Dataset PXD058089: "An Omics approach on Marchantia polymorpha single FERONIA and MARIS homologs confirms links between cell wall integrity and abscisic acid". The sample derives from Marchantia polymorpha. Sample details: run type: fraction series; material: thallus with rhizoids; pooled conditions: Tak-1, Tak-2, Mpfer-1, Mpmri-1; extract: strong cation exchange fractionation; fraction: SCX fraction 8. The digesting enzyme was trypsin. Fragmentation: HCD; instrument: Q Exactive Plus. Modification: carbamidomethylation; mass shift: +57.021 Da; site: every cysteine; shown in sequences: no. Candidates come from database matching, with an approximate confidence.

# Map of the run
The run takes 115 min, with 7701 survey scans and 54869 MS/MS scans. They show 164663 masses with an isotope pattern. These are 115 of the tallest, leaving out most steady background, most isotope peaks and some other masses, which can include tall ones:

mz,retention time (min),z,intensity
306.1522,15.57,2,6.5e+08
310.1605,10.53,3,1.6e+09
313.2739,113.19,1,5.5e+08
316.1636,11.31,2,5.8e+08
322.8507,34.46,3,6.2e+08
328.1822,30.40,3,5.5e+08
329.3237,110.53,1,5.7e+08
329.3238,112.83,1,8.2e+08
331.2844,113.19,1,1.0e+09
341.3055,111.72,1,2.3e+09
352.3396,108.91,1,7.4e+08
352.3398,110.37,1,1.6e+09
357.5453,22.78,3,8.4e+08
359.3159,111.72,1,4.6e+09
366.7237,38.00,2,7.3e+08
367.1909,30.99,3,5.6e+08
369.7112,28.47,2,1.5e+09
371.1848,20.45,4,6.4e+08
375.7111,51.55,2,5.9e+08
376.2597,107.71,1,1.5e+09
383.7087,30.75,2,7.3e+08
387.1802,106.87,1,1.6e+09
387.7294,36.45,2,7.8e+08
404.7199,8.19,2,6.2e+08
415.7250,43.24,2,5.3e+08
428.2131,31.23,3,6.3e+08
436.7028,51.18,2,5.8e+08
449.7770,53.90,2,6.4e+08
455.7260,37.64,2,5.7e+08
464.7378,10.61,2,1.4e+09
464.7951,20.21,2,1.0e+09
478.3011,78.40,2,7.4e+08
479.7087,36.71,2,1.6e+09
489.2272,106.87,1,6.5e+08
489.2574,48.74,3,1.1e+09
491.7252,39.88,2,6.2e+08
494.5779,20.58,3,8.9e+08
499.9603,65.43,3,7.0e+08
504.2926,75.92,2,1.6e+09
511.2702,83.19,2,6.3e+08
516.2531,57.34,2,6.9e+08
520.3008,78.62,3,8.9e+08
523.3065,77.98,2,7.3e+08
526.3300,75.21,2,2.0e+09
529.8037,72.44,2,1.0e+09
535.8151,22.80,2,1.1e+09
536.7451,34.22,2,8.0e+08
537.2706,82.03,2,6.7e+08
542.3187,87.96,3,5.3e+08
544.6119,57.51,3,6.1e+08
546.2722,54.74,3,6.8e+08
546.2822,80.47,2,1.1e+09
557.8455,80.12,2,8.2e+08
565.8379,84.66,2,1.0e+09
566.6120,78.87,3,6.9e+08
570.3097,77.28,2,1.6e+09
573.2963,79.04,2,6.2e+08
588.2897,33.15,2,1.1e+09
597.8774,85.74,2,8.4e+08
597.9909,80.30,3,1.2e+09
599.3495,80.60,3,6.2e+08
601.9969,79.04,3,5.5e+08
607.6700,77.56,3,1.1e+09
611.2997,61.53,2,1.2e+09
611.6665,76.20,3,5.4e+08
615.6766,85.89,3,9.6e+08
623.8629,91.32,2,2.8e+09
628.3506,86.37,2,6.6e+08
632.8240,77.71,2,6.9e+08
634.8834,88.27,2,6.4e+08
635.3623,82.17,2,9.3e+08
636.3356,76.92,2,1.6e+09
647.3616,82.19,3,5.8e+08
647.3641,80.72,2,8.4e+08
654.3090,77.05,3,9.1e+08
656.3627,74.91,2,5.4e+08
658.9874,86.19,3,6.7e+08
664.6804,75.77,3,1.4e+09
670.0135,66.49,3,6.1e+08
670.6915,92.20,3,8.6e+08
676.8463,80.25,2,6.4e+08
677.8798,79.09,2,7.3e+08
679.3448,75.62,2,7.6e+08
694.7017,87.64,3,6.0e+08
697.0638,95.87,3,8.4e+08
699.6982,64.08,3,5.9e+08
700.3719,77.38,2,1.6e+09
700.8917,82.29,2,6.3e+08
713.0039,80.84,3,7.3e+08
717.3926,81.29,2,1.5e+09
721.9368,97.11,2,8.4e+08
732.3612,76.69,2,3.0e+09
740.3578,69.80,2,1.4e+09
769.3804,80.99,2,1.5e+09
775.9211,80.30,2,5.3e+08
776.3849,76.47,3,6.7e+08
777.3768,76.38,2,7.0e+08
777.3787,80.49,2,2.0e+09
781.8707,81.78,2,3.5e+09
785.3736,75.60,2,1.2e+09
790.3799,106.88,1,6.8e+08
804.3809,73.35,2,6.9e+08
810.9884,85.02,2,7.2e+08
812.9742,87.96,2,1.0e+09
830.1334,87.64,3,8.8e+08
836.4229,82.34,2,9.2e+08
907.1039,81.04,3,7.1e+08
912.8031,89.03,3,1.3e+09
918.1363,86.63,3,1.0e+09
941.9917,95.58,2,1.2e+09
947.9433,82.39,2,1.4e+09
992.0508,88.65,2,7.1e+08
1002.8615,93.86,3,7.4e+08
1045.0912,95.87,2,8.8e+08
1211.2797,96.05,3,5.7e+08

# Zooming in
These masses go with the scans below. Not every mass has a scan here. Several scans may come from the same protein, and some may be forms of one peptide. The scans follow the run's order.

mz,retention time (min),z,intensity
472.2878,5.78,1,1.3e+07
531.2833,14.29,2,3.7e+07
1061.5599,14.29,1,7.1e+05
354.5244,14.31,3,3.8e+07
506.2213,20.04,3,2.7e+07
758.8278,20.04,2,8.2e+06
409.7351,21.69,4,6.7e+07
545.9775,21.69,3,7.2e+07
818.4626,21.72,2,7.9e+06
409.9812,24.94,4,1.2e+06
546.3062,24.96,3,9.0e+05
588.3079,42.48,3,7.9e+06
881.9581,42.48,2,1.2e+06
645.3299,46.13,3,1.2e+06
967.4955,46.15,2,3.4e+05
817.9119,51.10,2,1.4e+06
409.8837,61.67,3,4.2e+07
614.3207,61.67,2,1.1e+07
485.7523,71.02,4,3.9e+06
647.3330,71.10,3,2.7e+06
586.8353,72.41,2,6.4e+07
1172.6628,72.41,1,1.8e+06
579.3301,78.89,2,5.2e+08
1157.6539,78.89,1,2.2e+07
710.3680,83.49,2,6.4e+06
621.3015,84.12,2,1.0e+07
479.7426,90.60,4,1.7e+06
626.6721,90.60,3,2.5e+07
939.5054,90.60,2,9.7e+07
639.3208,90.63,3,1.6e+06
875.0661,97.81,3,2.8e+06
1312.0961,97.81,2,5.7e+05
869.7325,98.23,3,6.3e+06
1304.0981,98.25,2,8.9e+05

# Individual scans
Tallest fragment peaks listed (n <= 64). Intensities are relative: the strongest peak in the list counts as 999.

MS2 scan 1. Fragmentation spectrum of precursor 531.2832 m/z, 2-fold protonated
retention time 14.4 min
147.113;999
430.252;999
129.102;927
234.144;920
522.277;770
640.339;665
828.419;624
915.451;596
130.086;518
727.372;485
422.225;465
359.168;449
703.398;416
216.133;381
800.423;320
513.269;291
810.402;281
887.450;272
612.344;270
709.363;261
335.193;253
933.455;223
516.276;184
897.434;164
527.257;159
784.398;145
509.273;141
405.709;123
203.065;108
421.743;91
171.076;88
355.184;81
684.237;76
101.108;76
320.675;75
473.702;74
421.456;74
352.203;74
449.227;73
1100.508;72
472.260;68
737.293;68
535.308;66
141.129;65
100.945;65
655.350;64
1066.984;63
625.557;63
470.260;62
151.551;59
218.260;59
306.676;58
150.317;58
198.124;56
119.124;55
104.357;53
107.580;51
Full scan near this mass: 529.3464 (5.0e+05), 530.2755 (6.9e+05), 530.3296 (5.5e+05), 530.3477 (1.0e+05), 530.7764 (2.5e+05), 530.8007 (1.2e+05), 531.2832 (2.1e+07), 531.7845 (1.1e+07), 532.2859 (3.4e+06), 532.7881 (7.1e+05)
Matches:
1. SDRPAISTSK (prob. 0.99)
Protein: glutamate synthase (ferredoxin) (AXG93_3217s1470, A0A176VWF3)
Fragment assignments: [(101.11, "imm(K)"), (129.10, "y1-18"), (130.09, "y1-17"), (147.11, "y1"), (203.07, "b2"), (216.13, "y2-18"), (234.14, "y2"), (320.68, "b6^2"), (335.19, "y3"), (352.20, "y7^2"), (355.18, "b7-18^2"), (359.17, "b3"), (405.71, "b8-18^2"), (421.74, "y8-17^2"), (422.23, "y4"), (430.25, "y8^2"), (449.23, "b9-18^2"), (470.26, "internal PAIST"), (522.28, "parent-18^2"), (527.26, "b5"), (535.31, "y5"), (612.34, "a6"), (640.34, "b6"), (703.40, "y7"), (709.36, "b7-18"), (727.37, "b7"), (800.42, "a8"), (810.40, "b8-18"), (828.42, "b8"), (897.43, "b9-18"), (915.45, "b9")]

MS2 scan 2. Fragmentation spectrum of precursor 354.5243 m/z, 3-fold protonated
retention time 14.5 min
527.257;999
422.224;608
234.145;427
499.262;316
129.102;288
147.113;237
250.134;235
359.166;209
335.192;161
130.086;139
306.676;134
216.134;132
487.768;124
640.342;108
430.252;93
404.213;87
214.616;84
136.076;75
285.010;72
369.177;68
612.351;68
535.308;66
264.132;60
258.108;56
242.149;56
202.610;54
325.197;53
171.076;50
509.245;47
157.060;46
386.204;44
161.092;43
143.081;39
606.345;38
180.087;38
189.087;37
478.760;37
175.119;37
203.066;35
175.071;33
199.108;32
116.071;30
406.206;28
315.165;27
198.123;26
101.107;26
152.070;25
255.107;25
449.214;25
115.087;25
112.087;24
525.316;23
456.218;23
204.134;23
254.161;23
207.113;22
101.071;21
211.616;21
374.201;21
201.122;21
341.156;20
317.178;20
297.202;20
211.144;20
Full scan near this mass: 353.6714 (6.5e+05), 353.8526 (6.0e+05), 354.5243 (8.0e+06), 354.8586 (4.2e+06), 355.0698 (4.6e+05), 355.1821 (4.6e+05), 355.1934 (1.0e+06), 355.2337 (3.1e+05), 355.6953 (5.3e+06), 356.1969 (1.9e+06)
Same neutral mass as scan 1, at another charge and at about the same time. Recurring here: scan 1's b5, b6, y1, y2, y3, y4, y5 and y8^2.
Matches:
1. SDRPAISTSK (prob. 0.99)
Protein: glutamate synthase (ferredoxin) (AXG93_3217s1470, A0A176VWF3)
Fragment assignments: [(101.11, "imm(K)"), (112.09, "imm(R-17)"), (129.10, "y1-18"), (130.09, "y1-17"), (147.11, "y1"), (161.09, "internal ST-28"), (171.08, "internal ST-18"), (175.07, "a2"), (180.09, "b3^2"), (189.09, "internal ST"), (201.12, "internal IS"), (202.61, "y4-18^2"), (203.07, "b2"), (211.62, "y4^2"), (216.13, "y2-18"), (234.15, "y2"), (254.16, "internal RP"), (264.13, "b5^2"), (317.18, "y3-18"), (325.20, "internal RPA"), (335.19, "y3"), (341.16, "b3-18"), (359.17, "b3"), (404.21, "y4-18"), (422.22, "y4"), (430.25, "y8^2"), (456.22, "b4"), (478.76, "y9-18^2"), (487.77, "y9^2"), (499.26, "a5"), (509.25, "b5-18"), (527.26, "b5"), (535.31, "y5"), (606.35, "y6"), (640.34, "b6")]

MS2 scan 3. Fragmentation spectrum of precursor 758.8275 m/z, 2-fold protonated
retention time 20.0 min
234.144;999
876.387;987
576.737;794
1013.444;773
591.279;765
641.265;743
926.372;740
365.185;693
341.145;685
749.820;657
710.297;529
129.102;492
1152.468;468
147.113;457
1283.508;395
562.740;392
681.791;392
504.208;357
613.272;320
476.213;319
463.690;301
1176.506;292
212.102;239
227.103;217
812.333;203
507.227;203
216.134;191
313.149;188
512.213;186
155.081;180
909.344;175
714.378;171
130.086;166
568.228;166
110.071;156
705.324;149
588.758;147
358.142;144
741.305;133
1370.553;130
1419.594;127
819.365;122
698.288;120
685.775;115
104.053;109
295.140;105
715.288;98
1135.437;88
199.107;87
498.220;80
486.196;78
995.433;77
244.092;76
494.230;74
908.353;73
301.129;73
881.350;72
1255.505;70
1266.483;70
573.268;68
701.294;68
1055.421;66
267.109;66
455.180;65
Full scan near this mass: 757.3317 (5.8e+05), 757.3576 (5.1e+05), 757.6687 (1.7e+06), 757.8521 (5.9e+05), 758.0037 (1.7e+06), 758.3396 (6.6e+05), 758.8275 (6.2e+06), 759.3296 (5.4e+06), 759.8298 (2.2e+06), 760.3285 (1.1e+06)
Matches:
1. PGGEYHGNNPEMSK (prob. 0.99)
Protein: glutamate synthase (ferredoxin) (AXG93_3217s1470, A0A176VWF3)
Fragment assignments: [(104.05, "imm(M)"), (110.07, "imm(H)"), (129.10, "y1-18"), (130.09, "y1-17"), (147.11, "y1"), (155.08, "b2"), (199.11, "internal PE-28"), (212.10, "b3"), (216.13, "y2-18"), (227.10, "internal PE"), (234.14, "y2"), (244.09, "internal GGE"), (301.13, "internal YH"), (313.15, "a4"), (341.15, "b4"), (358.14, "internal PEM"), (365.19, "y3"), (455.18, "b9-17^2"), (463.69, "b9^2"), (476.21, "y4-18"), (486.20, "b5-18"), (494.23, "y4"), (498.22, "y9-18^2"), (504.21, "b5"), (507.23, "y9^2"), (512.21, "b10^2"), (568.23, "b11-17^2"), (573.27, "y5-18"), (576.74, "b11^2"), (588.76, "y10^2"), (591.28, "y5"), (613.27, "a6"), (641.27, "b6"), (681.79, "y12^2"), (685.78, "b13^2"), (698.29, "b7"), (701.29, "y13-18^2"), (705.32, "y6"), (710.30, "y13^2"), (749.82, "parent-18^2"), (812.33, "b8"), (819.37, "y7"), (876.39, "y8"), (909.34, "b9-17"), (926.37, "b9"), (995.43, "y9-18"), (1013.44, "y9"), (1135.44, "b11-17"), (1152.47, "b11"), (1176.51, "y10"), (1255.51, "a12"), (1266.48, "b12-17"), (1283.51, "b12"), (1419.59, "y13")]

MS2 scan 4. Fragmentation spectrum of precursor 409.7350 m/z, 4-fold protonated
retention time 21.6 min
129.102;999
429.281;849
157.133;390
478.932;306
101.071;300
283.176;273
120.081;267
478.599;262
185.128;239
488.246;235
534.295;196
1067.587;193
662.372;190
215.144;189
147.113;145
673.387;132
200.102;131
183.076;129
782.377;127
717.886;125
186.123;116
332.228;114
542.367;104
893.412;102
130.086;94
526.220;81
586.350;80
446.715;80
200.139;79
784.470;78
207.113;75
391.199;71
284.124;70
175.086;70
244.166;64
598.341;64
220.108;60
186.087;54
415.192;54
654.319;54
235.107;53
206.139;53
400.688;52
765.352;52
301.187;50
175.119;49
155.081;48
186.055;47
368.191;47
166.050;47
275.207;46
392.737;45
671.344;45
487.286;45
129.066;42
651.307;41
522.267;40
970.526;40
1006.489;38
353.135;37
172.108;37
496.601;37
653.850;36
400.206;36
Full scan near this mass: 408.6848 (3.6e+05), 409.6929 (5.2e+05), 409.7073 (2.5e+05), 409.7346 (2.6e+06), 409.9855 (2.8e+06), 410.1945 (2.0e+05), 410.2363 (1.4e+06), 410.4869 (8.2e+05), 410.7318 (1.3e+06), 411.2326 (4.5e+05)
Matches:
1. IAQGAKPGEGGQLPGKK (prob. 0.99)
Protein: glutamate synthase (ferredoxin) (AXG93_3217s1470, A0A176VWF3)
Fragment assignments: [(101.07, "imm(Q)"), (129.10, "y1-18"), (130.09, "y1-17"), (147.11, "y1"), (157.13, "a2"), (185.13, "b2"), (215.14, "y4^2"), (275.21, "y2"), (283.18, "internal KPG"), (284.12, "internal PGE"), (332.23, "y3"), (392.74, "y8^2"), (429.28, "y4"), (534.30, "y11^2"), (542.37, "y5"), (598.34, "y12^2"), (662.37, "y14^2"), (717.89, "y15-17^2"), (784.47, "y8"), (970.53, "y10"), (1067.59, "y11")]

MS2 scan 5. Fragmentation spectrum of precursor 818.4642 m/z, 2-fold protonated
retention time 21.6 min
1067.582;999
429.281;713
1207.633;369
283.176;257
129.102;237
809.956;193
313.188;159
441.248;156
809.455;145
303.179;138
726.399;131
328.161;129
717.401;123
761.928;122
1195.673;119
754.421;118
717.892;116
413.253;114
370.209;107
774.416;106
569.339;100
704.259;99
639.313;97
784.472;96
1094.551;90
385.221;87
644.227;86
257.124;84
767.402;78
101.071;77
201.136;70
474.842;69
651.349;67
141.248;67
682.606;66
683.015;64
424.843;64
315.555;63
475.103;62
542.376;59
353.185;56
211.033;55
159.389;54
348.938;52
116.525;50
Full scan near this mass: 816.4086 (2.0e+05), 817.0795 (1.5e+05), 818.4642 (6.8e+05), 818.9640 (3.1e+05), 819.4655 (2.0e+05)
Same neutral mass as scan 4, in a different charge state and at about the same time. Recurring here: that scan's y4, y5, y8 and y11.
Matches:
1. IAQGAKPGEGGQLPGKK (prob. 0.99)
Protein: glutamate synthase (ferredoxin) (AXG93_3217s1470, A0A176VWF3)
Fragment assignments: [(101.07, "imm(Q)"), (129.10, "y1-18"), (257.12, "internal AQG"), (283.18, "internal KPG"), (313.19, "b3"), (328.16, "internal AQGA"), (353.19, "b4-17"), (370.21, "b4"), (385.22, "internal QGAK"), (413.25, "a5"), (429.28, "y4"), (441.25, "b5"), (542.38, "y5"), (569.34, "b6"), (717.40, "y15-18^2"), (717.89, "y15-17^2"), (726.40, "y15^2"), (761.93, "y16^2"), (784.47, "y8"), (809.46, "parent-18^2"), (809.96, "parent-17^2"), (1067.58, "y11"), (1094.55, "b12"), (1195.67, "y12"), (1207.63, "b13")]

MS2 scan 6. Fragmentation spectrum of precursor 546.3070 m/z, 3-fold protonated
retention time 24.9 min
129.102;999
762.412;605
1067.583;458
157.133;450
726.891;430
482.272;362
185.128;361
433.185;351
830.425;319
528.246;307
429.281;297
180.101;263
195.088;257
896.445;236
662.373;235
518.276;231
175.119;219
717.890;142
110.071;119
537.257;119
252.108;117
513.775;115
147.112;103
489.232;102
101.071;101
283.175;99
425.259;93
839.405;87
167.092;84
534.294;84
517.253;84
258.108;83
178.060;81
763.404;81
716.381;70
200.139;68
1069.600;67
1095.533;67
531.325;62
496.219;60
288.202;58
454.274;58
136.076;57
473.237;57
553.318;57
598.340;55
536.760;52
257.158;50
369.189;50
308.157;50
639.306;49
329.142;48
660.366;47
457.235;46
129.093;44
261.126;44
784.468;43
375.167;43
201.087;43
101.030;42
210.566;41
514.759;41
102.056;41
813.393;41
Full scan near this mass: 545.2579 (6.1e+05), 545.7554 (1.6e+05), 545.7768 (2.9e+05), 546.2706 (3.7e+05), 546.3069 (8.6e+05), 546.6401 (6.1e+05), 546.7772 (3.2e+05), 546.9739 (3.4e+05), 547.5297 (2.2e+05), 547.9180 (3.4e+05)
Against scan 5, this peptide measures about 0.99 Da heavier. Recurring here: scan 5's y4, y8 and y11. Shifted by that mass, divided by the ion's charge: that scan's b12 to 1095.53, y15^2 to 726.89, y16^2 to 762.41.
Matches:
1. IAQ(deam)GAKPGEGGQLPGKK (prob. 0.99)
Protein: glutamate synthase (ferredoxin) (AXG93_3217s1470, A0A176VWF3)
Fragment assignments: [(101.07, "imm(Q)"), (102.06, "imm(E)"), (129.10, "y1-18"), (147.11, "y1"), (157.13, "a2"), (185.13, "b2"), (257.16, "internal GAK"), (258.11, "internal AQ(deam)G"), (283.18, "internal KPG"), (329.14, "internal AQ(deam)GA"), (429.28, "y4"), (534.29, "y11^2"), (598.34, "y12^2"), (662.37, "y14^2"), (717.89, "y15-18^2"), (726.89, "y15^2"), (762.41, "y16^2"), (784.47, "y8"), (1067.58, "y11"), (1095.53, "b12")]

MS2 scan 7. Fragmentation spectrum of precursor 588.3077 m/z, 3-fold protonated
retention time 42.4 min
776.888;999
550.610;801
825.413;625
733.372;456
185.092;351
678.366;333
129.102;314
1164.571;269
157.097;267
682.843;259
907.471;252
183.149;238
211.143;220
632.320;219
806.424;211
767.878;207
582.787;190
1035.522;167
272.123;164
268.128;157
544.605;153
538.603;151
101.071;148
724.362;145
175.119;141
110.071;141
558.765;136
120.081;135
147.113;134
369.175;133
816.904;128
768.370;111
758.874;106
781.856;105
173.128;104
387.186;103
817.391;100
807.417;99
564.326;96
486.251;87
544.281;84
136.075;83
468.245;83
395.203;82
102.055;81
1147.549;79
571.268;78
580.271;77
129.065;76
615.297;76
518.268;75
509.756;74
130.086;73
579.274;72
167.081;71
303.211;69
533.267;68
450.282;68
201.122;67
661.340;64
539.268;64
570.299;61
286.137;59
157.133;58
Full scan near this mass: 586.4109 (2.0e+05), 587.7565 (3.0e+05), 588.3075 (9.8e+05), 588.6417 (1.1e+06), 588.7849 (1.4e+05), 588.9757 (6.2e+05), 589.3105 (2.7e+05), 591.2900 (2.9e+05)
Matches:
1. IPSTTVEQTQNNFRK (prob. 0.99)
Protein: glutamate synthase (ferredoxin) (AXG93_3217s1470, A0A176VWF3)
Fragment assignments: [(101.07, "imm(Q)"), (102.06, "imm(E)"), (120.08, "imm(F)"), (129.10, "y1-18"), (130.09, "y1-17"), (147.11, "y1"), (157.10, "internal PS-28"), (167.08, "internal PS-18"), (173.13, "internal TV-28"), (183.15, "a2"), (185.09, "internal PS"), (201.12, "internal TV"), (211.14, "b2"), (268.13, "internal PST-18"), (286.14, "internal PST"), (303.21, "y2"), (387.19, "internal PSTT"), (395.20, "y6-17^2"), (450.28, "y3"), (486.25, "internal PSTTV"), (509.76, "y8-17^2"), (518.27, "y8^2"), (550.61, "y14^3"), (564.33, "y4"), (582.79, "y9^2"), (615.30, "internal PSTTVE"), (632.32, "y10^2"), (661.34, "y5-17"), (678.37, "y5"), (682.84, "y11^2"), (724.36, "y12-18^2"), (733.37, "y12^2"), (767.88, "y13-18^2"), (768.37, "y13-17^2"), (776.89, "y13^2"), (806.42, "y6"), (816.90, "y14-17^2"), (825.41, "y14^2"), (907.47, "y7"), (1035.52, "y8"), (1147.55, "y9-17"), (1164.57, "y9")]

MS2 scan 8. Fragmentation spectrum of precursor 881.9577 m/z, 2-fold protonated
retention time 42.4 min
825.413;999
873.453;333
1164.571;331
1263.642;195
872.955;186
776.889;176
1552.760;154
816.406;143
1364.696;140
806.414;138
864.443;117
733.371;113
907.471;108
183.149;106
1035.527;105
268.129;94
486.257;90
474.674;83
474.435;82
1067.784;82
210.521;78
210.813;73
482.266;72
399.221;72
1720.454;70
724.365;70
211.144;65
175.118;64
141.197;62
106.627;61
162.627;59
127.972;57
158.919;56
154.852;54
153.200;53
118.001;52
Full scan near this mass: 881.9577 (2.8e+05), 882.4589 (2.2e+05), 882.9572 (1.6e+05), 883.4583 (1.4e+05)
Same neutral mass as scan 7, in a different charge state and at about the same time. The peaks in common include that scan's b2, y6, y7, y8, y9, y12^2, y13^2 and y14^2.
Matches:
1. IPSTTVEQTQNNFRK (prob. 0.99)
Protein: glutamate synthase (ferredoxin) (AXG93_3217s1470, A0A176VWF3)
Fragment assignments: [(183.15, "a2"), (211.14, "b2"), (399.22, "b4"), (482.27, "b5-18"), (486.26, "internal PSTTV"), (724.37, "y12-18^2"), (733.37, "y12^2"), (776.89, "y13^2"), (806.41, "y6"), (816.41, "y14-18^2"), (825.41, "y14^2"), (872.96, "parent-18^2"), (873.45, "parent-17^2"), (907.47, "y7"), (1035.53, "y8"), (1164.57, "y9"), (1263.64, "y10"), (1364.70, "y11"), (1552.76, "y13")]

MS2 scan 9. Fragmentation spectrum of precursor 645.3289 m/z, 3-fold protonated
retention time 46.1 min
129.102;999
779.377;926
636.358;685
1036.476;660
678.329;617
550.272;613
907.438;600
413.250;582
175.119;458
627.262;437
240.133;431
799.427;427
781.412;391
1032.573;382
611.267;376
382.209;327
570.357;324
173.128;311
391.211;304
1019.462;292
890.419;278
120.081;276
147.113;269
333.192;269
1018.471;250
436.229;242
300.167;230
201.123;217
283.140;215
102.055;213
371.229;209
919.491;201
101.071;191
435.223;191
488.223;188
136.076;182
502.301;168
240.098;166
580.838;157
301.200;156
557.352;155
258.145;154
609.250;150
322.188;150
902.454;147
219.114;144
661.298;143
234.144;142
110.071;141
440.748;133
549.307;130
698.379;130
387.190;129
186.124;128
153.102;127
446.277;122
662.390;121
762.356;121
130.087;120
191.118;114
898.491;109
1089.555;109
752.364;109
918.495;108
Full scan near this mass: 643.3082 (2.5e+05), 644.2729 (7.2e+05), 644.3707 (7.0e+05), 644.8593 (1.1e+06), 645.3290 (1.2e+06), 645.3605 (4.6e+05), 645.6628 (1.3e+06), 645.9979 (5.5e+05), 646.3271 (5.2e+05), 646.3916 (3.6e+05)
Matches:
1. NGKIPSTTVEQTQNNFR (prob. 0.99)
Protein: glutamate synthase (ferredoxin) (AXG93_3217s1470, A0A176VWF3)
Fragment assignments: [(101.07, "imm(Q)"), (102.06, "imm(E)"), (120.08, "imm(F)"), (173.13, "internal TV-28"), (175.12, "y1"), (186.12, "internal GK"), (201.12, "internal TV"), (283.14, "b3-17"), (300.17, "b3"), (322.19, "y2"), (391.21, "b8-18^2"), (413.25, "b4"), (436.23, "y3"), (440.75, "b9-18^2"), (550.27, "y4"), (661.30, "y5-17"), (678.33, "y5"), (698.38, "b7"), (752.36, "y13-18^2"), (762.36, "y6-17"), (779.38, "y6"), (781.41, "b8-18"), (799.43, "b8"), (890.42, "y7-17"), (898.49, "b9"), (907.44, "y7"), (1018.47, "y8-18"), (1019.46, "y8-17"), (1036.48, "y8")]

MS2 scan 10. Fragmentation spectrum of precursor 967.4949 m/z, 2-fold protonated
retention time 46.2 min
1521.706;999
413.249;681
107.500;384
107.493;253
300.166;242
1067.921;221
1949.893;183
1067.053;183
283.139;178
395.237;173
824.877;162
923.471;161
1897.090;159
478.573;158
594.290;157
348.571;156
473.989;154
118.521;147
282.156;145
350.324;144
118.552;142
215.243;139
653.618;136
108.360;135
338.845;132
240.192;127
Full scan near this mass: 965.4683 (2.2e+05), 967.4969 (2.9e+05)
Matches:
1. NGKIPSTTVEQTQNNFR (prob. 0.60)
Protein: glutamate synthase (ferredoxin) (AXG93_3217s1470, A0A176VWF3), if the peptide is right
Fragment assignments: [(282.16, "b3-18"), (283.14, "b3-17"), (300.17, "b3"), (395.24, "b4-18"), (413.25, "b4"), (1521.71, "y13")]

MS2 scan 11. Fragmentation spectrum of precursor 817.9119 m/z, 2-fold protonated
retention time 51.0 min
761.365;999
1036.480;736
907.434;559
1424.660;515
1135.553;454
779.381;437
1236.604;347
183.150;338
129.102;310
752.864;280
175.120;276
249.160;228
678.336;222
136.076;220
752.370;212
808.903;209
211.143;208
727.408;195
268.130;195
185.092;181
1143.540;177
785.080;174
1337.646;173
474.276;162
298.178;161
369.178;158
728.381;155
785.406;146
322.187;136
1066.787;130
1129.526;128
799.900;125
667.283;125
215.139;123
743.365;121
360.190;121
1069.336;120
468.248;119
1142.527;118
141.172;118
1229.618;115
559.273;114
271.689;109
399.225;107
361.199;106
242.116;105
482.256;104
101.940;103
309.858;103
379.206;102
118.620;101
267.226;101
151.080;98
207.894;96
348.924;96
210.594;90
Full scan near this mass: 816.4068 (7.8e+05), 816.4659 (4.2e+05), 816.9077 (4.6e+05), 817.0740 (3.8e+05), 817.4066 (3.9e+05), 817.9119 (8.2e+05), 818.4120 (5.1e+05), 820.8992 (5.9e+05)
Compared with scan 8, this peptide measures about 128.09 Da lighter. Shared peaks include that scan's b2 and b4. Moved by the same mass: that scan's y6 to 678.34 (y5 here), y7 to 779.38 (y6 here), y8 to 907.43 (y7 here), y9 to 1036.48 (y8 here), y10 to 1135.55 (y9 here).
Matches:
1. IPSTTVEQTQNNFR (prob. 0.99)
Protein: glutamate synthase (ferredoxin) (AXG93_3217s1470, A0A176VWF3)
Fragment assignments: [(175.12, "y1"), (183.15, "a2"), (185.09, "internal PS"), (211.14, "b2"), (298.18, "b3"), (322.19, "y2"), (399.23, "b4"), (482.26, "b5-18"), (559.27, "y9-18^2"), (678.34, "y5"), (728.38, "b7"), (752.37, "y13-18^2"), (752.86, "y13-17^2"), (761.37, "y13^2"), (779.38, "y6"), (808.90, "parent-18^2"), (907.43, "y7"), (1036.48, "y8"), (1135.55, "y9"), (1236.60, "y10"), (1337.65, "y11"), (1424.66, "y12")]

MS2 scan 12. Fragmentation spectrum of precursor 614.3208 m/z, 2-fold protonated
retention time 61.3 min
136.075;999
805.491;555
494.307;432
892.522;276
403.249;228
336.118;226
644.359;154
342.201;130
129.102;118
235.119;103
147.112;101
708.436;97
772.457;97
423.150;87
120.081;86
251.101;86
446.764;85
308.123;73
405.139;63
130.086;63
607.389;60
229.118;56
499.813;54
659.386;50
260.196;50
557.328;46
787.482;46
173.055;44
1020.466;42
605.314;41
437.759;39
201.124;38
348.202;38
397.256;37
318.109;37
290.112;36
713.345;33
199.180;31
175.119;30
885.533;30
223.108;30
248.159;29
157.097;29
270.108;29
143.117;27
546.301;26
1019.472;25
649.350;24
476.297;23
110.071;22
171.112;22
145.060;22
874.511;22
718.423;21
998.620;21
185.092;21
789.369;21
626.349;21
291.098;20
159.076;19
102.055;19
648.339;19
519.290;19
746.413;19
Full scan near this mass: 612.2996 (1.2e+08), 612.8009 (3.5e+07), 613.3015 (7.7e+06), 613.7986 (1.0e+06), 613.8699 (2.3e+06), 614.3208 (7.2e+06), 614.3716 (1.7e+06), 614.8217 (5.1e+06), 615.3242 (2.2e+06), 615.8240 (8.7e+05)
Matches:
1. DGYSPTLPHLK (prob. 0.99)
Protein: glutamate synthase (ferredoxin) (AXG93_3217s1470, A0A176VWF3)
Fragment assignments: [(110.07, "imm(H)"), (129.10, "y1-18"), (130.09, "y1-17"), (136.08, "imm(Y)"), (145.06, "a2"), (147.11, "y1"), (157.10, "internal SP-28"), (173.06, "b2"), (185.09, "internal SP"), (223.11, "internal YS-28"), (235.12, "internal PH"), (251.10, "internal YS"), (260.20, "y2"), (308.12, "a3"), (318.11, "b3-18"), (336.12, "b3"), (348.20, "internal LPH"), (397.26, "y3"), (403.25, "y7^2"), (405.14, "b4-18"), (423.15, "b4"), (437.76, "y8-18^2"), (446.76, "y8^2"), (476.30, "y4-18"), (494.31, "y4"), (519.29, "y9-18^2"), (546.30, "internal PTLPH"), (605.31, "parent-18^2"), (607.39, "y5"), (659.39, "internal PTLPHL"), (708.44, "y6"), (787.48, "y7-18"), (805.49, "y7"), (874.51, "y8-18"), (892.52, "y8")]

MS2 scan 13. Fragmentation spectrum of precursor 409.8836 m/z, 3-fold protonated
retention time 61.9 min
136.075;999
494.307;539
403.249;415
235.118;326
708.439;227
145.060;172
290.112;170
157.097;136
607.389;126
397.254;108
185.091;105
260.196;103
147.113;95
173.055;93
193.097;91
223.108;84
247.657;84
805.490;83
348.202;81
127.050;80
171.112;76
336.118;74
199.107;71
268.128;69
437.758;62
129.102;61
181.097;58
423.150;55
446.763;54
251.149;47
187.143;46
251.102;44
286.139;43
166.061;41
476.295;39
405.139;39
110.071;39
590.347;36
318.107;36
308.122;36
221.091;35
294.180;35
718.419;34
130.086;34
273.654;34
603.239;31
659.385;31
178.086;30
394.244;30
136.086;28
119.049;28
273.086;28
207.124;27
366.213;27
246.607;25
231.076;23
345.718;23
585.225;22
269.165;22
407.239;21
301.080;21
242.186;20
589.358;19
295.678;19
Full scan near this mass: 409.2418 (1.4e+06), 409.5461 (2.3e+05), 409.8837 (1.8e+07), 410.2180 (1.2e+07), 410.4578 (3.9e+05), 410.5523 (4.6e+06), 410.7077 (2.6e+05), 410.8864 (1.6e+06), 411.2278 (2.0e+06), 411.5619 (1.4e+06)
The same neutral mass as scan 12, in a different charge state. Recurring here: that scan's y2, y3, y4, y5, y6, y7, y7^2 and y8^2.
Matches:
1. DGYSPTLPHLK (prob. 0.99)
Protein: glutamate synthase (ferredoxin) (AXG93_3217s1470, A0A176VWF3)
Fragment assignments: [(110.07, "imm(H)"), (129.10, "y1-18"), (130.09, "y1-17"), (136.08, "imm(Y)"), (145.06, "a2"), (147.11, "y1"), (157.10, "internal SP-28"), (171.11, "internal PT-28"), (173.06, "b2"), (181.10, "internal PT-18"), (185.09, "internal SP"), (193.10, "internal GY-28"), (199.11, "internal PT"), (207.12, "internal PH-28"), (221.09, "internal GY"), (223.11, "internal YS-28"), (235.12, "internal PH"), (242.19, "y2-18"), (247.66, "y4^2"), (251.10, "internal YS"), (251.15, "internal HL"), (260.20, "y2"), (268.13, "internal SPT-18"), (286.14, "internal SPT"), (308.12, "a3"), (318.11, "b3-18"), (336.12, "b3"), (345.72, "y6-18^2"), (348.20, "internal LPH"), (394.24, "y7-18^2"), (397.25, "y3"), (403.25, "y7^2"), (405.14, "b4-18"), (423.15, "b4"), (437.76, "y8-18^2"), (446.76, "y8^2"), (476.30, "y4-18"), (494.31, "y4"), (603.24, "b6-18"), (607.39, "y5"), (659.39, "internal PTLPHL"), (708.44, "y6"), (805.49, "y7")]

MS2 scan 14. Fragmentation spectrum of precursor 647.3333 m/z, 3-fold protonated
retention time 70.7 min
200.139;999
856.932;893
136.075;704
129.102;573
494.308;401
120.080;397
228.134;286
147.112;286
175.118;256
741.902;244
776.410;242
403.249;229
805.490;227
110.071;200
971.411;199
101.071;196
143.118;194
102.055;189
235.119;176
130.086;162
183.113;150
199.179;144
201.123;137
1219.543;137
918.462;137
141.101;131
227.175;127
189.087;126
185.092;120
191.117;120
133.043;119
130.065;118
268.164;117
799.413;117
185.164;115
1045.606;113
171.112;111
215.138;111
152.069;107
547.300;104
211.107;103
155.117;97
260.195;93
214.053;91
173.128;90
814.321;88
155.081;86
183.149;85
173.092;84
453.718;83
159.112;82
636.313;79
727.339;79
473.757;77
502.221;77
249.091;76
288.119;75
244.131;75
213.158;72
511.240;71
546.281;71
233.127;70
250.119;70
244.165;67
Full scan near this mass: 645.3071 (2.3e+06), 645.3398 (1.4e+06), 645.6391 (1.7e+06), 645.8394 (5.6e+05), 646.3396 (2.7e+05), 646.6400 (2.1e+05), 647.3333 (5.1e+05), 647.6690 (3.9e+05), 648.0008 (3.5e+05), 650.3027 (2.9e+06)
Against scan 13, the neutral mass is about 712.35 Da heavier. The peaks in common include that scan's y1, y2, y4, y7 and y7^2.
Matches:
1. NLDDVRDGYSPTLPHLK (prob. 0.90)
Protein: glutamate synthase (ferredoxin) (AXG93_3217s1470, A0A176VWF3)
Fragment assignments: [(110.07, "imm(H)"), (129.10, "y1-18"), (130.09, "y1-17"), (136.08, "imm(Y)"), (147.11, "y1"), (185.09, "internal SP"), (200.14, "a2"), (211.11, "b2-17"), (215.14, "internal TL"), (228.13, "b2"), (235.12, "internal PH"), (260.20, "y2"), (403.25, "y7^2"), (494.31, "y4"), (741.90, "y13^2"), (799.41, "y14^2"), (805.49, "y7"), (856.93, "y15^2")]

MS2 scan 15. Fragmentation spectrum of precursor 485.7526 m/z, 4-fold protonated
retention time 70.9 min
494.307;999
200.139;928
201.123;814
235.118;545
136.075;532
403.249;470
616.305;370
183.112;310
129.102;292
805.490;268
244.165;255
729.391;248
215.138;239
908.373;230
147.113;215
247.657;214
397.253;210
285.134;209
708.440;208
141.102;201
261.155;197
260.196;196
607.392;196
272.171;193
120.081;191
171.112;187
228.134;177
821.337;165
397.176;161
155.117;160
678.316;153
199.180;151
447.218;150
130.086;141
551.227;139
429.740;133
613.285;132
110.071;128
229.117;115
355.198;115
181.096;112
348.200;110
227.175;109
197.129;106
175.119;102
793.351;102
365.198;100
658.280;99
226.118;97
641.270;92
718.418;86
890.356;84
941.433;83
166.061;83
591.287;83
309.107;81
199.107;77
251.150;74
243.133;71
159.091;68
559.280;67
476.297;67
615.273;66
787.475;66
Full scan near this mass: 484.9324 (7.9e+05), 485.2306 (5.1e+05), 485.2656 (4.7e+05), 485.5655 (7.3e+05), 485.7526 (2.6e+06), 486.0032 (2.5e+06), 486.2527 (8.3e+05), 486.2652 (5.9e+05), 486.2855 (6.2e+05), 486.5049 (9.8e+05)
The same neutral mass as scan 14, in a different charge state and at about the same time. Recurring here: that scan's b2, y1, y2, y4, y7 and y7^2.
Matches:
1. NLDDVRDGYSPTLPHLK (prob. 0.99)
Protein: glutamate synthase (ferredoxin) (AXG93_3217s1470, A0A176VWF3)
Fragment assignments: [(110.07, "imm(H)"), (129.10, "y1-18"), (130.09, "y1-17"), (136.08, "imm(Y)"), (147.11, "y1"), (200.14, "a2"), (228.13, "b2"), (247.66, "y4^2"), (260.20, "y2"), (348.20, "internal LPH"), (397.25, "y3"), (403.25, "y7^2"), (476.30, "y4-18"), (494.31, "y4"), (607.39, "y5"), (708.44, "y6"), (787.48, "y7-18"), (805.49, "y7")]

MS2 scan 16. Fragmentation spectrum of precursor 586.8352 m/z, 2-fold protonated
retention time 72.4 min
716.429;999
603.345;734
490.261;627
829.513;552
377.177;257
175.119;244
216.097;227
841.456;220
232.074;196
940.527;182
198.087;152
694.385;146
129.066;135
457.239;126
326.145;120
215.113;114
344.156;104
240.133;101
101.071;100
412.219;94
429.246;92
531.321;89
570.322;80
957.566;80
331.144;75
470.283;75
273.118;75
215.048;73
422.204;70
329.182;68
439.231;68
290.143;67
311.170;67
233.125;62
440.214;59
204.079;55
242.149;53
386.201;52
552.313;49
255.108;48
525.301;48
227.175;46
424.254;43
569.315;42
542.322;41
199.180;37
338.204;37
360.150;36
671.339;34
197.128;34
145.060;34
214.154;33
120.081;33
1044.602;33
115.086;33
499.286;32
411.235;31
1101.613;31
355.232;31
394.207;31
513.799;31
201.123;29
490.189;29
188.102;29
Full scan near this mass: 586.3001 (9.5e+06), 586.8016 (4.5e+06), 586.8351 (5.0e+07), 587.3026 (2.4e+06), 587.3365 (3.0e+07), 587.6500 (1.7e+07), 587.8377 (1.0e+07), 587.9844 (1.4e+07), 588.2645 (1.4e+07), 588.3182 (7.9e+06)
Matches:
1. AGSQLLILSDR (prob. 0.99)
Protein: glutamate synthase (ferredoxin) (AXG93_3217s1470, A0A176VWF3)
Fragment assignments: [(101.07, "a2"), (129.07, "b2"), (145.06, "internal GS"), (175.12, "y1"), (188.10, "a3"), (198.09, "b3-18"), (199.18, "internal LL-28"), (201.12, "internal LS"), (214.15, "internal QL-28"), (216.10, "b3"), (227.18, "internal LL"), (242.15, "internal QL"), (273.12, "y2-17"), (290.14, "y2"), (311.17, "internal SQL-18"), (326.15, "b4-18"), (329.18, "internal SQL"), (344.16, "b4"), (355.23, "internal QLL"), (360.15, "y3-17"), (377.18, "y3"), (386.20, "internal GSQL"), (429.25, "a5"), (439.23, "b5-18"), (440.21, "b5-17"), (457.24, "b5"), (470.28, "y8-18^2"), (490.26, "y4"), (513.80, "y9-18^2"), (552.31, "b6-18"), (570.32, "b6"), (603.35, "y5"), (716.43, "y6"), (829.51, "y7"), (957.57, "y8"), (1044.60, "y9")]

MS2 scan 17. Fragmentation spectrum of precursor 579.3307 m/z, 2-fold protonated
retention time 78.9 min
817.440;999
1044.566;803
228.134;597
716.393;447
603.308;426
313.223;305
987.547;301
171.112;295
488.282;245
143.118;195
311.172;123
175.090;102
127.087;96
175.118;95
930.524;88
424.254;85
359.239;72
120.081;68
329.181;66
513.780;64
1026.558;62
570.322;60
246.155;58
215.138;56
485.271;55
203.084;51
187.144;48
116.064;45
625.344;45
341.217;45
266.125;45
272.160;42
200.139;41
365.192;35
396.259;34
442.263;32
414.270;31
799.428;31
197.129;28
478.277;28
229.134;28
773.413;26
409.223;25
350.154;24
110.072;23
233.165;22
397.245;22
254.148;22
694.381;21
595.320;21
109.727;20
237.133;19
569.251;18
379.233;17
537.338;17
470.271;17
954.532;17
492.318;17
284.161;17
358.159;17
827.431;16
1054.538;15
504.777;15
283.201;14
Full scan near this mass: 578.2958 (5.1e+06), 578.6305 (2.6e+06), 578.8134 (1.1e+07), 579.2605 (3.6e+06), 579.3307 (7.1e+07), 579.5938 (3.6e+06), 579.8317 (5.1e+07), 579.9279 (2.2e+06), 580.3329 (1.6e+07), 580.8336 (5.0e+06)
Matches:
1. IGGLTLDELAR (prob. 0.99)
Protein: glutamate synthase (ferredoxin) (AXG93_3217s1470, A0A176VWF3)
Fragment assignments: [(143.12, "a2"), (171.11, "b2"), (175.12, "y1"), (187.14, "internal LT-28"), (197.13, "internal LT-18"), (200.14, "a3"), (215.14, "internal LT"), (228.13, "b3"), (246.16, "y2"), (254.15, "internal GLT-18"), (272.16, "internal GLT"), (313.22, "a4"), (329.18, "internal GGLT"), (341.22, "b4"), (358.16, "internal LDE"), (359.24, "y3"), (409.22, "y7^2"), (414.27, "a5"), (424.25, "b5-18"), (442.26, "b5"), (470.27, "y4-18"), (485.27, "y9-18^2"), (488.28, "y4"), (513.78, "y10-18^2"), (537.34, "b6-18"), (570.32, "parent-18^2"), (603.31, "y5"), (716.39, "y6"), (817.44, "y7"), (930.52, "y8"), (987.55, "y9"), (1026.56, "y10-18"), (1044.57, "y10")]

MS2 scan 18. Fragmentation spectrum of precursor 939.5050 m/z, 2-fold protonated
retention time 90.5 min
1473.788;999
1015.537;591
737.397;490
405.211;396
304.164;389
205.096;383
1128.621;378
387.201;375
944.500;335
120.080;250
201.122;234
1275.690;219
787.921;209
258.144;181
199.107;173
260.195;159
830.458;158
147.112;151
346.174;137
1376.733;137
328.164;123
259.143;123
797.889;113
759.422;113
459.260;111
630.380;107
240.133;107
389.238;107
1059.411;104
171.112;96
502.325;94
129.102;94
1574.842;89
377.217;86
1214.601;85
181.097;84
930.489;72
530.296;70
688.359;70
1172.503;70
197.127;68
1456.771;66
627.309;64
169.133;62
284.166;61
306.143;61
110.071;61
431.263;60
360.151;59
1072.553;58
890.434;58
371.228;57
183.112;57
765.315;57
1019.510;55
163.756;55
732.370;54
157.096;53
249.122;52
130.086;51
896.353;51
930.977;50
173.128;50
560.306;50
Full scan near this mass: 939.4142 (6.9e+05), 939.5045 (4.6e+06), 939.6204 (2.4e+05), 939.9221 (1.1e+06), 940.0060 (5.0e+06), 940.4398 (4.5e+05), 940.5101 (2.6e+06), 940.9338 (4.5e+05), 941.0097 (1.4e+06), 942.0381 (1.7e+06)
Matches:
1. FGVTPTFLANAEQLEIK (prob. 0.99)
Protein: glutamate synthase (ferredoxin) (AXG93_3217s1470, A0A176VWF3)
Fragment assignments: [(120.08, "imm(F)"), (129.10, "y1-18"), (130.09, "y1-17"), (147.11, "y1"), (157.10, "internal GV"), (171.11, "internal TP-28"), (173.13, "internal VT-28"), (181.10, "internal TP-18"), (183.11, "internal VT-18"), (199.11, "internal TP"), (201.12, "internal VT"), (205.10, "b2"), (240.13, "internal GVT-18"), (249.12, "internal TF"), (258.14, "internal GVT"), (260.20, "y2"), (304.16, "b3"), (328.16, "internal PTF-18"), (346.17, "internal PTF"), (371.23, "y3-18"), (377.22, "a4"), (387.20, "b4-18"), (389.24, "y3"), (405.21, "b4"), (459.26, "internal PTFL"), (502.33, "y4"), (530.30, "internal PTFLA"), (630.38, "y5"), (732.37, "b7-18"), (737.40, "y13^2"), (759.42, "y6"), (787.92, "y14^2"), (830.46, "y7"), (930.49, "parent-18^2"), (944.50, "y8"), (1015.54, "y9"), (1128.62, "y10"), (1275.69, "y11"), (1376.73, "y12"), (1456.77, "y13-17"), (1473.79, "y13"), (1574.84, "y14")]

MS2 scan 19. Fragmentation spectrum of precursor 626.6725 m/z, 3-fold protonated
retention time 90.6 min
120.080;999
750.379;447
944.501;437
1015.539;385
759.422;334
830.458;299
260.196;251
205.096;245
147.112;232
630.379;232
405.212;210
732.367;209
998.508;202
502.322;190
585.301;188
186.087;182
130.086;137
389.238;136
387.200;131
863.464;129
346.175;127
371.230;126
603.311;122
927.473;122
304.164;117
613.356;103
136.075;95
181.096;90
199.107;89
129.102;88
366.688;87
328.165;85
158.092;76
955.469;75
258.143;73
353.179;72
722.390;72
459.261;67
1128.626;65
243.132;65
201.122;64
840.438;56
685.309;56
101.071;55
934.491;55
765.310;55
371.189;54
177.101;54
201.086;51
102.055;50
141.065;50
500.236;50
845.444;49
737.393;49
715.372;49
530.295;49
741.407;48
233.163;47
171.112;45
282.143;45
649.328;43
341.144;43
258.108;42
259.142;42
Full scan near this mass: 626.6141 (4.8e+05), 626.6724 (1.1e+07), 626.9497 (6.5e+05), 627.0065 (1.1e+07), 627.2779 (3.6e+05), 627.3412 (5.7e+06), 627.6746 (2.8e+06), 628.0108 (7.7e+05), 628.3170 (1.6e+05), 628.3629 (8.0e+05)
Same neutral mass as scan 18, in a different charge state and at about the same time. Shared peaks include that scan's y4, y5, y6, y7, y8, y9, y10 and y13^2.
Matches:
1. FGVTPTFLANAEQLEIK (prob. 0.99)
Protein: glutamate synthase (ferredoxin) (AXG93_3217s1470, A0A176VWF3)
Fragment assignments: [(101.07, "imm(Q)"), (102.06, "imm(E)"), (120.08, "imm(F)"), (129.10, "y1-18"), (130.09, "y1-17"), (147.11, "y1"), (158.09, "internal AN-28"), (171.11, "internal TP-28"), (177.10, "a2"), (181.10, "internal TP-18"), (186.09, "internal AN"), (199.11, "internal TP"), (201.09, "internal AE"), (201.12, "internal VT"), (205.10, "b2"), (243.13, "internal LE"), (258.11, "internal EQ"), (258.14, "internal GVT"), (260.20, "y2"), (304.16, "b3"), (328.17, "internal PTF-18"), (346.18, "internal PTF"), (353.18, "internal EQL-18"), (371.19, "internal EQL"), (371.23, "y3-18"), (387.20, "b4-18"), (389.24, "y3"), (405.21, "b4"), (459.26, "internal PTFL"), (500.24, "internal EQLE"), (502.32, "y4"), (530.30, "internal PTFLA"), (585.30, "b6-18"), (603.31, "b6"), (613.36, "y5-17"), (630.38, "y5"), (732.37, "b7-18"), (737.39, "y13^2"), (741.41, "y6-18"), (750.38, "b7"), (759.42, "y6"), (830.46, "y7"), (845.44, "b8-18"), (863.46, "b8"), (927.47, "y8-17"), (934.49, "b9"), (944.50, "y8"), (998.51, "y9-17"), (1015.54, "y9"), (1128.63, "y10")]

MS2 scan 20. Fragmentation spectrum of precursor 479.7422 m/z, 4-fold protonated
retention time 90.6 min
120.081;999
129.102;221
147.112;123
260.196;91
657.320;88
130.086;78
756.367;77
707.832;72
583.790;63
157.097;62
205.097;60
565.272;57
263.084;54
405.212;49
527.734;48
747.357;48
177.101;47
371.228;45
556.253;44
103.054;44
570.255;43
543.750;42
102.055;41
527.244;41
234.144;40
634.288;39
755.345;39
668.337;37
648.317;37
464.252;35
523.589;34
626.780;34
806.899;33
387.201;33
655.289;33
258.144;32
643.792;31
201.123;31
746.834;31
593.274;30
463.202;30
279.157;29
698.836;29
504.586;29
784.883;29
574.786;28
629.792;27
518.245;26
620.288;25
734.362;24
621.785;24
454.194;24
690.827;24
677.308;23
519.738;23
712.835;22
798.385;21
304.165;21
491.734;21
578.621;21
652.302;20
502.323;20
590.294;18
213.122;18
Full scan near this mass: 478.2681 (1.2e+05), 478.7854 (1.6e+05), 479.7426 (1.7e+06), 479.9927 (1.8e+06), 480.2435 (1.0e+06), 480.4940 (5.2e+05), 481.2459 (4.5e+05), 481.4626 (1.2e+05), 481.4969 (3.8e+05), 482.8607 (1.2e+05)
Relative to scan 19, the neutral mass is about 37.94 Da heavier. The peaks in common include scan 19's b2, b3, b4, y1, y2 and y4. Shifted by that mass, divided by the ion's charge: that scan's y13^2 to 756.37.
Matches:
1. FGVTPTFLANAEQLEIK and a calcium ion in place of two protons (+37.947 Da), position not fixed by the fragments (prob. 0.90)
Protein: glutamate synthase (ferredoxin) (AXG93_3217s1470, A0A176VWF3)
Fragment assignments: [(102.06, "imm(E)"), (120.08, "imm(F)"), (129.10, "y1-18"), (130.09, "y1-17"), (147.11, "y1"), (157.10, "internal GV"), (177.10, "a2"), (201.12, "internal VT"), (205.10, "b2"), (258.14, "internal GVT"), (260.20, "y2"), (304.17, "b3"), (371.23, "y3-18"), (387.20, "b4-18"), (405.21, "b4"), (491.73, "y8^2"), (502.32, "y4"), (518.25, "y9-18^2"), (527.24, "y9^2"), (574.79, "y10-18^2"), (583.79, "y10^2"), (648.32, "y11-18^2"), (657.32, "y11^2"), (698.84, "y12-18^2"), (747.36, "y13-18^2"), (756.37, "y13^2"), (798.39, "y14-17^2"), (806.90, "y14^2")]

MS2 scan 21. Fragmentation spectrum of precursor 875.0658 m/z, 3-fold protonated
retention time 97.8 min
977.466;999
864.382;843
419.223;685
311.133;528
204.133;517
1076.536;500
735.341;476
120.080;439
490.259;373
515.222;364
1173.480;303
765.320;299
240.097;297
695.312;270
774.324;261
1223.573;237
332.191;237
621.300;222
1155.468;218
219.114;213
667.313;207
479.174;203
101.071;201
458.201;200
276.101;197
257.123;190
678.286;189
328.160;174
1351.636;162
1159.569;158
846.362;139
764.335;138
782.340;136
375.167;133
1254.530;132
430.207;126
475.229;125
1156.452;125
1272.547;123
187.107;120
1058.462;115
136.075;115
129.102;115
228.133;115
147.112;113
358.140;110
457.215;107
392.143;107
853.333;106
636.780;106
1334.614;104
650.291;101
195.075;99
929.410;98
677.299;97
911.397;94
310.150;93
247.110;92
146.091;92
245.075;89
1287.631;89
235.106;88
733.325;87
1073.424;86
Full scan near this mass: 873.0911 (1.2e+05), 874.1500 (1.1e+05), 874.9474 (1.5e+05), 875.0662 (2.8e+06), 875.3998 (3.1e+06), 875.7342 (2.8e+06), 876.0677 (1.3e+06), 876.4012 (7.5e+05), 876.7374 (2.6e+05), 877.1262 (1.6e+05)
Matches:
1. QQAFGYSFEDVQM(ox)VIENMASQGK (prob. 0.99)
Protein: glutamate synthase (ferredoxin) (AXG93_3217s1470, A0A176VWF3)
Fragment assignments: [(101.07, "a1"), (120.08, "imm(F)"), (129.10, "y1-18"), (136.08, "imm(Y)"), (147.11, "y1"), (187.11, "y2-17"), (204.13, "y2"), (219.11, "internal M(ox)V-28"), (228.13, "internal VQ"), (235.11, "internal SF"), (240.10, "b2-17"), (245.08, "internal ED"), (247.11, "internal M(ox)V"), (257.12, "b2"), (276.10, "internal QM(ox)"), (310.15, "b3-18"), (311.13, "b3-17"), (328.16, "b3"), (332.19, "y3"), (375.17, "internal VQM(ox)"), (392.14, "internal FED"), (419.22, "y4"), (457.22, "b4-18"), (458.20, "b4-17"), (475.23, "b4"), (479.17, "internal SFED"), (490.26, "y5"), (515.22, "b5-17"), (621.30, "y6"), (667.31, "y12-18^2"), (677.30, "b6-18"), (678.29, "b6-17"), (695.31, "b6"), (735.34, "y7"), (764.34, "b7-18"), (765.32, "b7-17"), (782.34, "b7"), (864.38, "y8"), (911.40, "b8-18"), (929.41, "b8"), (977.47, "y9"), (1058.46, "b9"), (1076.54, "y10"), (1155.47, "b10-18"), (1156.45, "b10-17"), (1159.57, "y11-64"), (1173.48, "b10"), (1223.57, "y11"), (1254.53, "b11-18"), (1272.55, "b11"), (1287.63, "y12-64"), (1351.64, "y12")]

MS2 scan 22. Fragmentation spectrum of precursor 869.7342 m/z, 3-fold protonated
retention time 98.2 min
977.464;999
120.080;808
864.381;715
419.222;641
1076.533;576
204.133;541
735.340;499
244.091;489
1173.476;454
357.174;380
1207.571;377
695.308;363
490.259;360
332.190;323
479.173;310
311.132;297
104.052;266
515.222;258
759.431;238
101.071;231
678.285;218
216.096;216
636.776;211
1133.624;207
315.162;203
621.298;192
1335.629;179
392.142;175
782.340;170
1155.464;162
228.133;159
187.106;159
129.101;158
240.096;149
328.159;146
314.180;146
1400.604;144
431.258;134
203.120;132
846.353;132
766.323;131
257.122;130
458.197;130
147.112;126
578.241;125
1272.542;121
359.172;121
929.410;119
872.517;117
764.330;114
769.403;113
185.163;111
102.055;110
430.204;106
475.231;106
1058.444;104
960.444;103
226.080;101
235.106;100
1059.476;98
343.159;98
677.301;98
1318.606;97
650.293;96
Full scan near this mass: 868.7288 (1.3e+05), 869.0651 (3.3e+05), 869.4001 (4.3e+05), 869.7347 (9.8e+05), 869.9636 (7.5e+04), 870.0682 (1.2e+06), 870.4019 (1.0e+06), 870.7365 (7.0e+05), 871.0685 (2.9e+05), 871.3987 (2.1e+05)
Against scan 21, this peptide measures about 15.99 Da lighter. Shared peaks include scan 21's y3, y4, y5, y6, y7, y8, y9 and y10. Moved by the same mass: scan 21's y11 to 1207.57, y12 to 1335.63.
Matches:
1. QQAFGYSFEDVQMVIENMASQGK (prob. 0.99)
Protein: glutamate synthase (ferredoxin) (AXG93_3217s1470, A0A176VWF3)
Fragment assignments: [(101.07, "a1"), (102.06, "imm(E)"), (104.05, "imm(M)"), (120.08, "imm(F)"), (129.10, "y1-18"), (147.11, "y1"), (187.11, "y2-17"), (204.13, "y2"), (216.10, "internal SQ"), (226.08, "internal EN-18"), (228.13, "internal VQ"), (235.11, "internal SF"), (240.10, "b2-17"), (244.09, "internal EN"), (257.12, "b2"), (311.13, "b3-17"), (314.18, "y3-18"), (315.16, "y3-17"), (328.16, "b3"), (332.19, "y3"), (343.16, "internal DVQ"), (357.17, "internal IEN"), (359.17, "y7-18^2"), (392.14, "internal FED"), (419.22, "y4"), (458.20, "b4-17"), (475.23, "b4"), (479.17, "internal SFED"), (490.26, "y5"), (515.22, "b5-17"), (621.30, "y6"), (677.30, "b6-18"), (678.29, "b6-17"), (695.31, "b6"), (735.34, "y7"), (764.33, "b7-18"), (782.34, "b7"), (864.38, "y8"), (929.41, "b8"), (960.44, "y9-17"), (977.46, "y9"), (1058.44, "b9"), (1076.53, "y10"), (1155.46, "b10-18"), (1173.48, "b10"), (1207.57, "y11"), (1272.54, "b11"), (1318.61, "y12-17"), (1335.63, "y12"), (1400.60, "b12")]

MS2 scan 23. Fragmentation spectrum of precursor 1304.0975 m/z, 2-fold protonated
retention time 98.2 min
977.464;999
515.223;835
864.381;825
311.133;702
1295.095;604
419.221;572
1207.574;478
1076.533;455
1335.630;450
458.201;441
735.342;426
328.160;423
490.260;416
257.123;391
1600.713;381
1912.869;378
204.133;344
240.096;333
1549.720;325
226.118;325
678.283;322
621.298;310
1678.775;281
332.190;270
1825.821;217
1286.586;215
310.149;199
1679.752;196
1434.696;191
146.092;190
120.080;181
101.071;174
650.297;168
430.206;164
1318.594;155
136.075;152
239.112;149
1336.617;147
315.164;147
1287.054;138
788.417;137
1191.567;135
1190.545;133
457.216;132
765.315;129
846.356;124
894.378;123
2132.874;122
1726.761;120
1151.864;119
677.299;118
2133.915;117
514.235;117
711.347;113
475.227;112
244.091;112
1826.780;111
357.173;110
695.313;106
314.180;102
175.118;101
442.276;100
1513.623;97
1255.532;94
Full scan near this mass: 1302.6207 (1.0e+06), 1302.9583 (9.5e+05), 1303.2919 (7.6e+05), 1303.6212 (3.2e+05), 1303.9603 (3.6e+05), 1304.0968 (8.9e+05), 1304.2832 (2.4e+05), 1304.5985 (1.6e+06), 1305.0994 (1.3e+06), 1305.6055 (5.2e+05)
Same neutral mass as scan 22, at another charge and at about the same time. The peaks in common include scan 22's y5, y6, y7, y8, y9, y10, y11 and y12.
Matches:
1. QQAFGYSFEDVQMVIENMASQGK (prob. 0.99)
Protein: glutamate synthase (ferredoxin) (AXG93_3217s1470, A0A176VWF3)
Fragment assignments: [(101.07, "a1"), (120.08, "imm(F)"), (136.08, "imm(Y)"), (204.13, "y2"), (239.11, "b2-18"), (240.10, "b2-17"), (244.09, "internal EN"), (257.12, "b2"), (310.15, "b3-18"), (311.13, "b3-17"), (314.18, "y3-18"), (315.16, "y3-17"), (328.16, "b3"), (332.19, "y3"), (357.17, "internal IEN"), (419.22, "y4"), (457.22, "b4-18"), (458.20, "b4-17"), (475.23, "b4"), (490.26, "y5"), (514.24, "b5-18"), (515.22, "b5-17"), (621.30, "y6"), (677.30, "b6-18"), (678.28, "b6-17"), (695.31, "b6"), (735.34, "y7"), (765.32, "b7-17"), (864.38, "y8"), (977.46, "y9"), (1076.53, "y10"), (1190.55, "y11-17"), (1207.57, "y11"), (1295.10, "parent-18^2"), (1318.59, "y12-17"), (1335.63, "y12"), (1434.70, "y13"), (1513.62, "b13-18"), (1549.72, "y14"), (1678.78, "y15"), (1726.76, "b15-17"), (1825.82, "y16"), (1912.87, "y17")]

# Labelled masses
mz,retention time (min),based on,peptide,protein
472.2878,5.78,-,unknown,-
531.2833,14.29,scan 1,SDRPAISTSK,glutamate synthase (ferredoxin) (A0A176VWF3)
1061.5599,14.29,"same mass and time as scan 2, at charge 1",SDRPAISTSK,glutamate synthase (ferredoxin) (A0A176VWF3)
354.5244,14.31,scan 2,SDRPAISTSK,glutamate synthase (ferredoxin) (A0A176VWF3)
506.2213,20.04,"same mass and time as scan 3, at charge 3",PGGEYHGNNPEMSK,glutamate synthase (ferredoxin) (A0A176VWF3)
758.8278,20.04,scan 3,PGGEYHGNNPEMSK,glutamate synthase (ferredoxin) (A0A176VWF3)
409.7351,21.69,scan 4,IAQGAKPGEGGQLPGKK,glutamate synthase (ferredoxin) (A0A176VWF3)
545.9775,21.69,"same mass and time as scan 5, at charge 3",IAQGAKPGEGGQLPGKK,glutamate synthase (ferredoxin) (A0A176VWF3)
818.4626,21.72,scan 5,IAQGAKPGEGGQLPGKK,glutamate synthase (ferredoxin) (A0A176VWF3)
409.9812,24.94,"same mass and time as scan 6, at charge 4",IAQ(deam)GAKPGEGGQLPGKK,glutamate synthase (ferredoxin) (A0A176VWF3)
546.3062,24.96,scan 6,IAQ(deam)GAKPGEGGQLPGKK,glutamate synthase (ferredoxin) (A0A176VWF3)
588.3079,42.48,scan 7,IPSTTVEQTQNNFRK,glutamate synthase (ferredoxin) (A0A176VWF3)
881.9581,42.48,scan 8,IPSTTVEQTQNNFRK,glutamate synthase (ferredoxin) (A0A176VWF3)
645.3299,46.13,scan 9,NGKIPSTTVEQTQNNFR,glutamate synthase (ferredoxin) (A0A176VWF3)
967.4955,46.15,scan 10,NGKIPSTTVEQTQNNFR (uncertain),"glutamate synthase (ferredoxin) (A0A176VWF3), if the peptide is right"
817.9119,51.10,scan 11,IPSTTVEQTQNNFR,glutamate synthase (ferredoxin) (A0A176VWF3)
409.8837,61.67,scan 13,DGYSPTLPHLK,glutamate synthase (ferredoxin) (A0A176VWF3)
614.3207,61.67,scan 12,DGYSPTLPHLK,glutamate synthase (ferredoxin) (A0A176VWF3)
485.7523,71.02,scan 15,NLDDVRDGYSPTLPHLK,glutamate synthase (ferredoxin) (A0A176VWF3)
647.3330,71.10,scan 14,NLDDVRDGYSPTLPHLK,glutamate synthase (ferredoxin) (A0A176VWF3)
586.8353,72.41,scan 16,AGSQLLILSDR,glutamate synthase (ferredoxin) (A0A176VWF3)
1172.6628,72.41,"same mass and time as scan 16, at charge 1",AGSQLLILSDR,glutamate synthase (ferredoxin) (A0A176VWF3)
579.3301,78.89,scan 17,IGGLTLDELAR,glutamate synthase (ferredoxin) (A0A176VWF3)
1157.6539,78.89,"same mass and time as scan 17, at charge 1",IGGLTLDELAR,glutamate synthase (ferredoxin) (A0A176VWF3)
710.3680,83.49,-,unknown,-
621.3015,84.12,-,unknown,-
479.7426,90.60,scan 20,FGVTPTFLANAEQLEIK with a calcium ion in place of two protons (+37.947 Da) (unlocalised),glutamate synthase (ferredoxin) (A0A176VWF3)
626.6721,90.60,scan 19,FGVTPTFLANAEQLEIK,glutamate synthase (ferredoxin) (A0A176VWF3)
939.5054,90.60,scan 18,FGVTPTFLANAEQLEIK,glutamate synthase (ferredoxin) (A0A176VWF3)
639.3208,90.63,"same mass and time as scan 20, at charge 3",FGVTPTFLANAEQLEIK + a calcium ion in place of two protons (+37.947 Da) (site open),glutamate synthase (ferredoxin) (A0A176VWF3)
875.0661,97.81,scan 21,QQAFGYSFEDVQM(ox)VIENMASQGK,glutamate synthase (ferredoxin) (A0A176VWF3)
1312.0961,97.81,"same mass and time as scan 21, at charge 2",QQAFGYSFEDVQM(ox)VIENMASQGK,glutamate synthase (ferredoxin) (A0A176VWF3)
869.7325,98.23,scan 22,QQAFGYSFEDVQMVIENMASQGK,glutamate synthase (ferredoxin) (A0A176VWF3)
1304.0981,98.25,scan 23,QQAFGYSFEDVQMVIENMASQGK,glutamate synthase (ferredoxin) (A0A176VWF3)

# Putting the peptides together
- Scans 1, 2, 3, 4, 5, 6, 7, 8, 9, 11, 12, 13, 14, 15, 16, 17, 18, 19, 20, 21, 22 and 23: 12 peptides of glutamate synthase (ferredoxin) (AXG93_3217s1470, A0A176VWF3). These scans cover residues 577-599, 726-736, 819-836, 884-894, 922-935, 972-981, 1035-1051 and 1071-1104 of its 1641 residues. Scan 10 may belong here too.